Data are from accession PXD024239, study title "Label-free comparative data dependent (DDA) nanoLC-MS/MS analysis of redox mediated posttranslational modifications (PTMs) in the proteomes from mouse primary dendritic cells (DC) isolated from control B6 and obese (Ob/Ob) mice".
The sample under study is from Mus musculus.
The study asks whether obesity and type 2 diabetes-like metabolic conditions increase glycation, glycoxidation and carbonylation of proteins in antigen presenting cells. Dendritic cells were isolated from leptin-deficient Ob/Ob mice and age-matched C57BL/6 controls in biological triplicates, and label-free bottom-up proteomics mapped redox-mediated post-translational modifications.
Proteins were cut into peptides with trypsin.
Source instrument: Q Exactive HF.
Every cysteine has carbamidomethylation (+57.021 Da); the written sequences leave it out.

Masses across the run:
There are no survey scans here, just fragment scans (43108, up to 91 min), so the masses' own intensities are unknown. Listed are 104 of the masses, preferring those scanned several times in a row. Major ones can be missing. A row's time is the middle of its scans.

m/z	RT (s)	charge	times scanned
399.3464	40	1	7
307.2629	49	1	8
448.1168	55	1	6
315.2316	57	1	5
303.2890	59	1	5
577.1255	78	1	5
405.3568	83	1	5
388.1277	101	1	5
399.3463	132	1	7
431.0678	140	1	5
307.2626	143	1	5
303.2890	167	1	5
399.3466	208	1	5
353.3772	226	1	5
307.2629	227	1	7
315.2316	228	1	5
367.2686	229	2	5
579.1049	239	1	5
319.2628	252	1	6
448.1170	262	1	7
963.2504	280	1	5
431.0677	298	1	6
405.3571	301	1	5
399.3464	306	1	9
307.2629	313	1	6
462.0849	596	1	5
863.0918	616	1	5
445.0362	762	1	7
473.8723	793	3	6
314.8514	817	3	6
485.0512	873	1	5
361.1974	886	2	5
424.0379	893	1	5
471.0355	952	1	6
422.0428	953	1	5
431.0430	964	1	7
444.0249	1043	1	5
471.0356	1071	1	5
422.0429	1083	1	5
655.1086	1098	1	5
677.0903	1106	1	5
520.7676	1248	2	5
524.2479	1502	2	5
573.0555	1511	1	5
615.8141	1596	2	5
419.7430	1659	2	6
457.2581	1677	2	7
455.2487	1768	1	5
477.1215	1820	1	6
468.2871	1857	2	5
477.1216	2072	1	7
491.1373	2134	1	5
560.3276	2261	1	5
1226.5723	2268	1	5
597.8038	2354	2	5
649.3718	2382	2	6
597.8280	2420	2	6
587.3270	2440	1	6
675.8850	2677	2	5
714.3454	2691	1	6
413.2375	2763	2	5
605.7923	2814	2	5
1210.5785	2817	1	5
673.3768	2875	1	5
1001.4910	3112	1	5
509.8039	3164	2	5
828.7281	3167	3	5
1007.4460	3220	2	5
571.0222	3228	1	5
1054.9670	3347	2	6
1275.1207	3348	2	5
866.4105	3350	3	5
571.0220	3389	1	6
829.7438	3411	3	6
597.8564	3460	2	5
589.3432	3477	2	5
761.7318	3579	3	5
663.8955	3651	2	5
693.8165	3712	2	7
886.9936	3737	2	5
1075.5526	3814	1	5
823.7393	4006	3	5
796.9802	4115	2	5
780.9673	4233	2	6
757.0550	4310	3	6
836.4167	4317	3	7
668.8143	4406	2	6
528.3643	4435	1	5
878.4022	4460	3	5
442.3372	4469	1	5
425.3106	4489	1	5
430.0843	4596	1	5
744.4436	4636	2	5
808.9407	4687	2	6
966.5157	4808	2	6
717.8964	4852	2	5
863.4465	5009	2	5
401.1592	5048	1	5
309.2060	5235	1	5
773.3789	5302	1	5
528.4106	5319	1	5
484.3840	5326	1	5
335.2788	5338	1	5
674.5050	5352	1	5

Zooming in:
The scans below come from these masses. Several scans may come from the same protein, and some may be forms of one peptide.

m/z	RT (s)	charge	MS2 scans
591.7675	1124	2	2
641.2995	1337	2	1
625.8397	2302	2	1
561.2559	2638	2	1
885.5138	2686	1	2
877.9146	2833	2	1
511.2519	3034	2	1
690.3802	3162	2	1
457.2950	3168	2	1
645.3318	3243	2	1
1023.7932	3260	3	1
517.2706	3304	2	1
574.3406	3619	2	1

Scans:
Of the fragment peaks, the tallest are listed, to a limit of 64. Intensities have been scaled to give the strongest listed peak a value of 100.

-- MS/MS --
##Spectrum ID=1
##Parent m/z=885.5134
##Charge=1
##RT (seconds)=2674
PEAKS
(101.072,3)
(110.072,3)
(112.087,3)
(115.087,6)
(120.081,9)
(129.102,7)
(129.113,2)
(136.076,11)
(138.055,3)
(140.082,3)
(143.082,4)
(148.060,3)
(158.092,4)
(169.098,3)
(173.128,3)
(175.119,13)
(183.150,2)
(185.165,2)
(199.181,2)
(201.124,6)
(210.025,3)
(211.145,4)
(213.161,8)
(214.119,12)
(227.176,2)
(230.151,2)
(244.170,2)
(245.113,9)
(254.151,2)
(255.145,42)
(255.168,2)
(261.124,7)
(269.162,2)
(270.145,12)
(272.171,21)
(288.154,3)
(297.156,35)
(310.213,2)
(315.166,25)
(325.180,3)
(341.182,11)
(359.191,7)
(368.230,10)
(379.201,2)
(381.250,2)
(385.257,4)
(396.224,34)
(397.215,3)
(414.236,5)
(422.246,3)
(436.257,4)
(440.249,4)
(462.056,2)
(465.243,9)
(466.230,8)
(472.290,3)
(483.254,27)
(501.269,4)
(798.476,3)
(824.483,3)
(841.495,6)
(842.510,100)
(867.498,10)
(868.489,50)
Peak labels: 101.072 (immonium Q), 112.087 (immonium R-NH3), 129.113 (immonium R), 175.119 (y1), 272.171 (y2), 297.156 (int. SVQ-H2O), 315.166 (int. SVQ), 385.257 (y3), 396.224 (b4-H2O), 414.236 (b4), 472.290 (y4), 483.254 (b5-H2O), 501.269 (b5), 867.498 (parent-H2O), 868.489 (parent-NH3)
Peptide: VSVQSLPR, 95%

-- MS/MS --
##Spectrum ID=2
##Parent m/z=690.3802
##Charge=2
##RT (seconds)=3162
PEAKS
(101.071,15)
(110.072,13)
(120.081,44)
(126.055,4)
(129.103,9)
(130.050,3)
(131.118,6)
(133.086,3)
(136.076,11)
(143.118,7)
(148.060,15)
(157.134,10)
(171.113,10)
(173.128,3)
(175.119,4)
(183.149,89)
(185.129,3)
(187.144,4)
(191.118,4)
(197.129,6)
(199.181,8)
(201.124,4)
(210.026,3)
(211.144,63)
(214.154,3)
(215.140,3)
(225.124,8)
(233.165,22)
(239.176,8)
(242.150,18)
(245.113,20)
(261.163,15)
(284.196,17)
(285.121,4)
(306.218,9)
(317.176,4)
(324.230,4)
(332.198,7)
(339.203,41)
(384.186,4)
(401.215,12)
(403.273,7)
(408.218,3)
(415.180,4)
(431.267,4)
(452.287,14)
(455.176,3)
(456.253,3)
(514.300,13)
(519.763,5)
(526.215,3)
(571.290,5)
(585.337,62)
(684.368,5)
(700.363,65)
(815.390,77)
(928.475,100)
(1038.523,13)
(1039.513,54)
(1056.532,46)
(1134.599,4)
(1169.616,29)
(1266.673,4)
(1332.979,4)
Peak labels: 101.071 (immonium Q), 130.050 (y1-H2O), 148.060 (y1), 157.134 (int. AI-CO), 183.149 (a2), 185.129 (int. AI), 211.144 (b2), 214.154 (int. LQ-CO), 242.150 (int. LQ), 245.113 (y2), 306.218 (b3-H2O), 324.230 (b3), 339.203 (int. PLQ), 384.186 (y3-NH3), 401.215 (y3), 415.180 (int. LDDA), 452.287 (b4), 514.300 (y4), 519.763 (y9-H2O²⁺), 585.337 (y5), 700.363 (y6), 815.390 (y7), 928.475 (y8), 1038.523 (y9-H2O), 1039.513 (y9-NH3), 1056.532 (y9), 1169.616 (y10), 1266.673 (y11)
Peptide: LPLQLDDAIRPE, 99%

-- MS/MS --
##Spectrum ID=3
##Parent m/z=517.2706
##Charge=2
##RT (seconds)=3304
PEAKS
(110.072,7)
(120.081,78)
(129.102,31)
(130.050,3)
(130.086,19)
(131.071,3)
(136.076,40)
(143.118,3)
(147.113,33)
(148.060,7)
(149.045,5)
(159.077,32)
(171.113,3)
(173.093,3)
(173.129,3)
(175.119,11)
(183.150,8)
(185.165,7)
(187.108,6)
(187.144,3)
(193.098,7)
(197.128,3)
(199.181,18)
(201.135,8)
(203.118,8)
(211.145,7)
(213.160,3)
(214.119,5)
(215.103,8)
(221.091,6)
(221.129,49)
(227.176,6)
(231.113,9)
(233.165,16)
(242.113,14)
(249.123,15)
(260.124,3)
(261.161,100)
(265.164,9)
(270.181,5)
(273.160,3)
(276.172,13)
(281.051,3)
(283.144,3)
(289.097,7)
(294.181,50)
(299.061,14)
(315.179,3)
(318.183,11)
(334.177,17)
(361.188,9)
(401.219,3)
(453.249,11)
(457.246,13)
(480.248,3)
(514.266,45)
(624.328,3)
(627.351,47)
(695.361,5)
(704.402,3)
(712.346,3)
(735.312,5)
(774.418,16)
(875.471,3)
Peak labels: 120.081 (immonium F), 129.102 (y1-H2O), 130.086 (y1-NH3), 136.076 (immonium Y), 143.118 (int. LG-CO), 147.113 (y1), 159.077 (b2), 171.113 (int. LG), 173.093 (int. AT), 193.098 (int. GY-CO), 221.091 (int. GY), 233.165 (int. FL-CO), 242.113 (b3-H2O), 249.123 (y4-NH3²⁺), 260.124 (b3), 261.161 (int. FL), 276.172 (y2-H2O), 294.181 (y2), 318.183 (int. FLG), 334.177 (int. LGY), 457.246 (y3), 514.266 (y4), 627.351 (y5), 774.418 (y6), 875.471 (y7)
Peptide: SATFLGYFK, 99%

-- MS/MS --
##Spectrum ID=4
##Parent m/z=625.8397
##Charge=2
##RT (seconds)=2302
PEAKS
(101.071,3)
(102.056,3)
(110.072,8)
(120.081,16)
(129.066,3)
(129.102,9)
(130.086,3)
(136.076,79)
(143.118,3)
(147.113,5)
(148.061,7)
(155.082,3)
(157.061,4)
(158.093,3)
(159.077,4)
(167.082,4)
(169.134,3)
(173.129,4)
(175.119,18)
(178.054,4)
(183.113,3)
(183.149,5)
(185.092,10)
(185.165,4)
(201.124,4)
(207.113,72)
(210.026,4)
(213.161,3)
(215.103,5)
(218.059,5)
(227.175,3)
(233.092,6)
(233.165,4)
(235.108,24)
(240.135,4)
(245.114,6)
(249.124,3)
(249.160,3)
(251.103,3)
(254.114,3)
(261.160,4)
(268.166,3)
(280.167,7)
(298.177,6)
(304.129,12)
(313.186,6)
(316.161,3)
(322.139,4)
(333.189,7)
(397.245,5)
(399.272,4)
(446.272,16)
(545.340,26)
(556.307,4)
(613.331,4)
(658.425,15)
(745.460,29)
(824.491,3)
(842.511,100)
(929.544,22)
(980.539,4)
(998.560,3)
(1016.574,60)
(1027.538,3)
Peak labels: 136.076 (immonium Y), 158.093 (y1-NH3), 159.077 (int. SA), 167.082 (int. SP-H2O), 173.129 (int. SI-CO), 175.119 (y1), 183.113 (int. SI-H2O), 185.092 (int. SP), 185.165 (int. IV-CO), 201.124 (int. SI), 207.113 (a2), 213.161 (int. IV), 233.092 (int. YS-H2O), 235.108 (b2), 251.103 (int. YS), 280.167 (int. PSI-H2O), 298.177 (int. PSI), 304.129 (b3-H2O), 316.161 (y3-NH3), 322.139 (b3), 333.189 (y3), 397.245 (int. PSIV), 446.272 (y4), 545.340 (y5), 658.425 (y6), 745.460 (y7), 842.511 (y8), 929.544 (y9), 998.560 (y10-H2O), 1016.574 (y10)
Peptide: AYSSPSIVLSAR, 99%

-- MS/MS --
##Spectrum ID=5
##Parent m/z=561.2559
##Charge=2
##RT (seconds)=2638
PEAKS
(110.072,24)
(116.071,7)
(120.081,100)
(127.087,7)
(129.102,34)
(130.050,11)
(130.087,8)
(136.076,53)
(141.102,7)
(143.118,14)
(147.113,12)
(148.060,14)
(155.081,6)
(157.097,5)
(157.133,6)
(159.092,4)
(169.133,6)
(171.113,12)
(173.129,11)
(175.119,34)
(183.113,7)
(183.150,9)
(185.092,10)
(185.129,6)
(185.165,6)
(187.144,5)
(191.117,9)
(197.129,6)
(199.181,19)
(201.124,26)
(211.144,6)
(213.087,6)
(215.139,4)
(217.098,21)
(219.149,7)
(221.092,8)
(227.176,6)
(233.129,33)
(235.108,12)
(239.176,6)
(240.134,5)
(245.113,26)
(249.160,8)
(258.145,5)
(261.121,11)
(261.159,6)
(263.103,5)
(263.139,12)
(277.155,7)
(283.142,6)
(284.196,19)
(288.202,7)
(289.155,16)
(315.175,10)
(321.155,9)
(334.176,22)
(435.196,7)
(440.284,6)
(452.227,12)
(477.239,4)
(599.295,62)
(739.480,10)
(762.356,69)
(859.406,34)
Peak labels: 120.081 (immonium F), 136.076 (immonium Y), 175.119 (y1), 185.092 (int. DP-CO), 213.087 (int. DP), 233.129 (int. PY-CO), 235.108 (a2), 261.121 (int. PY), 263.103 (b2), 321.155 (y2-NH3), 435.196 (y3-NH3), 452.227 (y3), 599.295 (y4), 762.356 (y5), 859.406 (y6)
Peptide: FDPYFNYR, 98%

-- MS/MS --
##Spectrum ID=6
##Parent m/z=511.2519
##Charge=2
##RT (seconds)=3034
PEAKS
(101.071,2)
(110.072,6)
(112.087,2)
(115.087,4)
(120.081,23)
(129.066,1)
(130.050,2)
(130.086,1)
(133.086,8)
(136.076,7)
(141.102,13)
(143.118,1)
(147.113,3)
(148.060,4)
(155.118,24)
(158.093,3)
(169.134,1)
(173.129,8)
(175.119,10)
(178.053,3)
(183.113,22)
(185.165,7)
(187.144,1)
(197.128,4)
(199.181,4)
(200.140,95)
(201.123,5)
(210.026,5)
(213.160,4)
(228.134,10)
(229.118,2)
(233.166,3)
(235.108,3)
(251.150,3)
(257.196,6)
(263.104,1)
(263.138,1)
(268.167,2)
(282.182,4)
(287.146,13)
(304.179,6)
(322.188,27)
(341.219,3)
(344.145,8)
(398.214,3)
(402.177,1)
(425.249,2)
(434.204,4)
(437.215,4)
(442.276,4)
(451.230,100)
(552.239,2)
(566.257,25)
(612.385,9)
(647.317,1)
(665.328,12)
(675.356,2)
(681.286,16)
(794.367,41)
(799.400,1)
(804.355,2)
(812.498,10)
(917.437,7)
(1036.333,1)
Peak labels: 112.087 (immonium R-NH3), 120.081 (immonium F), 130.050 (y1-H2O), 148.060 (y1), 200.140 (a2), 201.123 (int. LD-CO), 228.134 (b2), 229.118 (int. LD), 235.108 (int. DF-CO), 263.104 (int. DF), 304.179 (int. FR), 341.219 (b3), 344.145 (int. LDD), 434.204 (y3-NH3), 451.230 (y3), 566.257 (y4), 681.286 (y5), 794.367 (y6)
Peptide: NILDDFRE, 98%

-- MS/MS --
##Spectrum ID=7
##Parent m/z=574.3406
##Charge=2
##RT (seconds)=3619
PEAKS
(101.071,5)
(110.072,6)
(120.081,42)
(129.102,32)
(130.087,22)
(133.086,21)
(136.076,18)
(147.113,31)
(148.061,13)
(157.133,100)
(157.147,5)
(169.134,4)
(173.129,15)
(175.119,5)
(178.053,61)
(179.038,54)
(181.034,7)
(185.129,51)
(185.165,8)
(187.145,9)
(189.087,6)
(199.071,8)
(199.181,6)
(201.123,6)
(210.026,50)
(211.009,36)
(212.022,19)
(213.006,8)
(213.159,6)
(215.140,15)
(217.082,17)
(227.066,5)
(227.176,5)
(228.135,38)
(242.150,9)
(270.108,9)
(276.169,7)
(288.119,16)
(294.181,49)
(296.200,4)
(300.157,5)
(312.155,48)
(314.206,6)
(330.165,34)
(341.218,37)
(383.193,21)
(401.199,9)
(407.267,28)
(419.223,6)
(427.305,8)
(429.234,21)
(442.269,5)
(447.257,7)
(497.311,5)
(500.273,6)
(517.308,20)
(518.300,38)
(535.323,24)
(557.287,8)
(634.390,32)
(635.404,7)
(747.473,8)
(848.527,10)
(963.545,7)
Peak labels: 101.071 (immonium Q), 120.081 (immonium F), 129.102 (y1-H2O), 130.087 (y1-NH3), 147.113 (y1), 157.133 (a2), 185.129 (b2), 270.108 (int. ADT-H2O), 276.169 (y2-H2O), 288.119 (int. ADT), 294.181 (y2), 300.157 (b3), 312.155 (int. DTL-H2O), 314.206 (int. TLV), 330.165 (int. DTL), 341.218 (int. LVQ), 383.193 (b4-H2O), 401.199 (b4), 407.267 (y3), 429.234 (int. DTLV), 518.300 (y4-NH3), 535.323 (y4), 634.390 (y5), 747.473 (y6), 848.527 (y7), 963.545 (y8)
Peptide: IADTLVQIFK, 99%

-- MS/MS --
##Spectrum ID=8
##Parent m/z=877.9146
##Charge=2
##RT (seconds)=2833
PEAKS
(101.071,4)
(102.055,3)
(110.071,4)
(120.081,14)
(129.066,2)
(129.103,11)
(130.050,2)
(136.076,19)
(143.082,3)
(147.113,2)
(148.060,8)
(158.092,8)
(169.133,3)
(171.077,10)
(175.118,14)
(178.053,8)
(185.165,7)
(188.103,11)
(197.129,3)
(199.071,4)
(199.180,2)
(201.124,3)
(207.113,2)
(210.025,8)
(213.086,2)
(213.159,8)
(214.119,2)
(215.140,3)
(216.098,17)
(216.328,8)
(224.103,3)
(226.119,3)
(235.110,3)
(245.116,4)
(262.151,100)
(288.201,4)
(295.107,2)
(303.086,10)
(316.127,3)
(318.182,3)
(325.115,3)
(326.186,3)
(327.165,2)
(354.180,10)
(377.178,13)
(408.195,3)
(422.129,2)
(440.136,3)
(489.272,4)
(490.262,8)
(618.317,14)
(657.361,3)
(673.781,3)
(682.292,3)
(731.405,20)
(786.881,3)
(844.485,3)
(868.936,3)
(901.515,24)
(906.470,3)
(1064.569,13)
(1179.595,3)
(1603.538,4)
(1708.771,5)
Peak labels: no assignments
Peptide: not identified

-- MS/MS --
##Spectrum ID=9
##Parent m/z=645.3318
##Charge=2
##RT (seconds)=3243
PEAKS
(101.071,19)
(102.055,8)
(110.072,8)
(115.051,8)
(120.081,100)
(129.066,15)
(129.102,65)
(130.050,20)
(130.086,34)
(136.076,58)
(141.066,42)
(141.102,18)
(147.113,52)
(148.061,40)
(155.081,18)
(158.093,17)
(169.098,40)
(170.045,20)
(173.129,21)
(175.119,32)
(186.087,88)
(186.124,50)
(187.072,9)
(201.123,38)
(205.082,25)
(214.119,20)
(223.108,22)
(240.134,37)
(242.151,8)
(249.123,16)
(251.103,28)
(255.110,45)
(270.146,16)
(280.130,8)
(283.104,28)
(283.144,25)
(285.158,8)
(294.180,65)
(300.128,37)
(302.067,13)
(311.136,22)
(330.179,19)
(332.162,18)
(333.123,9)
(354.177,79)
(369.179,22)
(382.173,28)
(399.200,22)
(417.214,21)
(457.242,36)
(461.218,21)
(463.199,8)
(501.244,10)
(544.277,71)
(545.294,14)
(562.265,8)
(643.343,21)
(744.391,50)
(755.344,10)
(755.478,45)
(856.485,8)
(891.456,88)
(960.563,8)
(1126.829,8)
Peak labels: 101.071 (int. GA-CO), 115.051 (b2), 120.081 (immonium F), 129.066 (int. GA), 129.102 (y1-H2O), 130.086 (y1-NH3), 136.076 (immonium Y), 147.113 (y1), 158.093 (a3), 173.129 (int. TV-CO), 186.087 (b3), 186.124 (int. NV-CO), 201.123 (int. TV), 214.119 (int. NV), 223.108 (int. SY-CO), 249.123 (int. FT), 251.103 (int. SY), 283.104 (b4-NH3), 283.144 (int. YF-CO), 285.158 (int. ANV), 294.180 (y2), 300.128 (b4), 311.136 (int. YF), 382.173 (b5-NH3), 399.200 (b5), 457.242 (y3), 544.277 (y4), 643.343 (y5), 744.391 (y6), 891.456 (y7)
Peptide: GGANVFTVSYFK, 99%

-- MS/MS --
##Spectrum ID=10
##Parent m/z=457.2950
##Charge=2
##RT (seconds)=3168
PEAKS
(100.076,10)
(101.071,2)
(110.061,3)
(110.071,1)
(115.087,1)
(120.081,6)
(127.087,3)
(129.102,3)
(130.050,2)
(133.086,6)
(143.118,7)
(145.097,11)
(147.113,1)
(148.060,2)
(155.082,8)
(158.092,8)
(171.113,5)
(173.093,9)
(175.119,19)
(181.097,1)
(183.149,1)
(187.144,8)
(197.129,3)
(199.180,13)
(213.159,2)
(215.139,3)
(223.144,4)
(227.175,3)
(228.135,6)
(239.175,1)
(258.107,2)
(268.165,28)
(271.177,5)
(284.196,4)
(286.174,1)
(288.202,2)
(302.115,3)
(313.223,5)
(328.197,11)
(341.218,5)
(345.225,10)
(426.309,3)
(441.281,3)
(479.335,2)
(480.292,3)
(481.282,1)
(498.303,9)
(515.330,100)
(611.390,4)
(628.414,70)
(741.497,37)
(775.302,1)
Peak labels: 143.118 (int. IG-CO), 145.097 (a2), 155.082 (b2-H2O), 158.092 (y1-NH3), 171.113 (int. IG), 173.093 (b2), 175.119 (y1), 187.144 (int. TI-CO), 197.129 (int. TI-H2O), 213.159 (int. LV), 215.139 (int. TI), 268.165 (b3-H2O), 271.177 (y2-NH3), 284.196 (int. ALV), 286.174 (b3), 288.202 (y2), 341.218 (int. GALV), 611.390 (y6-NH3), 628.414 (y6), 741.497 (y7)
Peptide: ATIGALVLR, 55%

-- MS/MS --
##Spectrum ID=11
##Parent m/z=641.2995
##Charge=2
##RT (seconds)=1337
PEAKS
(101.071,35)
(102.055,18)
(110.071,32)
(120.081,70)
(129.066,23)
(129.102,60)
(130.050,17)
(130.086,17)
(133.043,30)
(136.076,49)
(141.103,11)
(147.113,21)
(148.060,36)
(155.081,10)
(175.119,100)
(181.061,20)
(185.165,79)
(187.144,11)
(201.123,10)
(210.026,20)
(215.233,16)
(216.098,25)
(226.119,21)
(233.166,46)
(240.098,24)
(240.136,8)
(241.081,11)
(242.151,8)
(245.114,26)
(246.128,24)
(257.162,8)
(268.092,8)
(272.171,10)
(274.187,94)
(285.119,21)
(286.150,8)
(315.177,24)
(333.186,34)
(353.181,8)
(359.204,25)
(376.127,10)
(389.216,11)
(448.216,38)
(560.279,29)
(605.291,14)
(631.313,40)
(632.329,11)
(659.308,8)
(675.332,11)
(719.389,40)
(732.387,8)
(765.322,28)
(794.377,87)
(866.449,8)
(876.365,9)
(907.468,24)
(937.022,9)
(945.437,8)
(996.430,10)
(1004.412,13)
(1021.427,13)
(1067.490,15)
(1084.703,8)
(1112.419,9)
Peak labels: 101.071 (immonium Q), 120.081 (immonium F), 133.043 (immonium C(cam)), 175.119 (y1), 233.166 (a2), 257.162 (y2-NH3), 274.187 (y2), 389.216 (b3), 605.291 (y5), 659.308 (b5-H2O), 765.322 (y6), 876.365 (b7-NH3), 1004.412 (y8-NH3), 1021.427 (y8)
Peptide: FIQQCTDDVR, 99%

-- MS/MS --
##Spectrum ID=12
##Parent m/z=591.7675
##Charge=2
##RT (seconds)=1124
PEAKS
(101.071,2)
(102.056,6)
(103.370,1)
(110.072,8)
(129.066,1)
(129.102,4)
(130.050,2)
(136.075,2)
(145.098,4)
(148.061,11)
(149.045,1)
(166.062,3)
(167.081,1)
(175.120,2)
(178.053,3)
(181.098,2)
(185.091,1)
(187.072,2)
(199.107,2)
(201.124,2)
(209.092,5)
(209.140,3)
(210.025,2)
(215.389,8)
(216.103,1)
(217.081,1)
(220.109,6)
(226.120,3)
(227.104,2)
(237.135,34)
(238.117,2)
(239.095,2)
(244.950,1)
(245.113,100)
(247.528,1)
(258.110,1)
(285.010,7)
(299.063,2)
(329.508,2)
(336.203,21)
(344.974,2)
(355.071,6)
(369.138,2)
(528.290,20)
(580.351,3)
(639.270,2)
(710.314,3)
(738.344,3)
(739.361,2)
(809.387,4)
Peak labels: 101.071 (int. GA-CO), 102.056 (immonium E), 110.072 (immonium H), 129.066 (int. GA), 130.050 (y1-H2O), 148.061 (y1), 187.072 (int. EG), 209.140 (a2), 217.081 (int. SE), 227.104 (y2-H2O), 237.135 (b2), 245.113 (y2), 258.110 (int. EGA), 336.203 (b3), 738.344 (b7), 809.387 (b8)
Peptide: VHVSEEGAEPE, 99%

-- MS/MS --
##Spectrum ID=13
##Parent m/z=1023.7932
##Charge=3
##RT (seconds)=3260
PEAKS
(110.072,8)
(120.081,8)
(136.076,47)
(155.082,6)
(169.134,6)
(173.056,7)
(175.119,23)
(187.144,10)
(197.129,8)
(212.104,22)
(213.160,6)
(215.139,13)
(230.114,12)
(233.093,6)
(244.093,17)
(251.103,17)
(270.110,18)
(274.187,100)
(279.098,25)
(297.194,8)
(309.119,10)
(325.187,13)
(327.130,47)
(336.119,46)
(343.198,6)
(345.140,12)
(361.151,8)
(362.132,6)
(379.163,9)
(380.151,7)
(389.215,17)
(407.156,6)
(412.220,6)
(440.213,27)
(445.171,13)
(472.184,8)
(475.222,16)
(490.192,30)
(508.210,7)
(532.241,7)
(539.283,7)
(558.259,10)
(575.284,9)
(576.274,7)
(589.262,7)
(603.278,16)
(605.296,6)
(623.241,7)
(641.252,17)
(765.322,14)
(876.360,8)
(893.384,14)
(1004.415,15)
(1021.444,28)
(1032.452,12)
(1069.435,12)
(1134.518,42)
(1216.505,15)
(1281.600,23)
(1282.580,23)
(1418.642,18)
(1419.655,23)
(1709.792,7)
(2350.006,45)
Compared with scan 11, this peptide measures about 1787.77 Da heavier. Recurring here: that scan's y1, y2, y5, y6 and y8.
Peak labels: 110.072 (immonium H), 120.081 (immonium F), 136.076 (immonium Y), 155.082 (int. PG), 169.134 (int. VP-CO), 173.056 (int. DG), 175.119 (y1), 187.144 (int. TI-CO), 197.129 (int. VP), 212.104 (int. GAT-H2O), 213.160 (int. IV), 215.139 (int. TI), 230.114 (int. GAT), 244.093 (int. DQ), 251.103 (a2), 270.110 (int. PGD), 274.187 (y2), 279.098 (b2), 336.119 (b3), 343.198 (int. GATI), 345.140 (int. DGAT), 379.163 (a4), 389.215 (y3), 407.156 (b4), 490.192 (b5-H2O), 508.210 (b5), 603.278 (b6-H2O), 605.296 (y5), 765.322 (y6), 876.360 (y7-NH3), 893.384 (y7), 1004.415 (y8-NH3), 1021.444 (y8), 1032.452 (y17-NH3²⁺), 1134.518 (y9), 1281.600 (y10), 1418.642 (y11), 1419.655 (y11 isotope), 1709.792 (y13), 2350.006 (y20)
Peptide: YDGATIVPGDQGADYQHFIQQCTDDVR, 99%

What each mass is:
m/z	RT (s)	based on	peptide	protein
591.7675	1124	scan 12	VHVSEEGAEPE	GSN of Bos taurus, a contaminant
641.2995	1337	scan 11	FIQQCTDDVR	Cotl1
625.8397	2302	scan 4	AYSSPSIVLSAR	Stt3a
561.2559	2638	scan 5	FDPYFNYR	Stt3a
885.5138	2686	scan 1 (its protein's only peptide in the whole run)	VSVQSLPR	Atosa (rests on one peptide)
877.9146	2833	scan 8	unknown	-
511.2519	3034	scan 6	NILDDFRE	Stt3b
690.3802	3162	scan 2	LPLQLDDAIRPE	Dars1
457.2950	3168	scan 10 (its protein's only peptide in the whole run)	ATIGALVLR (uncertain)	H2-Ea (or a close relative), if the peptide is right (rests on one peptide)
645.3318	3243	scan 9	GGANVFTVSYFK	Dars1
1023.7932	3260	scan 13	YDGATIVPGDQGADYQHFIQQCTDDVR	Cotl1
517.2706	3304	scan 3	SATFLGYFK	GSN of Bos taurus, a contaminant
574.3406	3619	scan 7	IADTLVQIFK	Dars1

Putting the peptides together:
- Scans 2, 7 and 9: 3 peptides of Aspartate--tRNA ligase, cytoplasmic (Dars1, Q922B2). These scans cover residues 152-163, 230-241 and 306-315 of its 501 residues.
- Scans 3 and 12: 2 peptides of Gelsolin (GSN, Q3SX14, Bos taurus), a common contaminant. These scans cover residues 103-111 and 207-217 of its 731 residues.
- Scans 4 and 5: 2 peptides of Dolichyl-diphosphooligosaccharide--protein glycosyltransferase subunit STT3A (Stt3a, P46978). These scans cover residues 48-55 and 482-493 of its 705 residues.
- Scans 11 and 13: 2 peptides of Coactosin-like protein (Cotl1, Q9CQI6). These scans cover residues 31-57 of its 142 residues.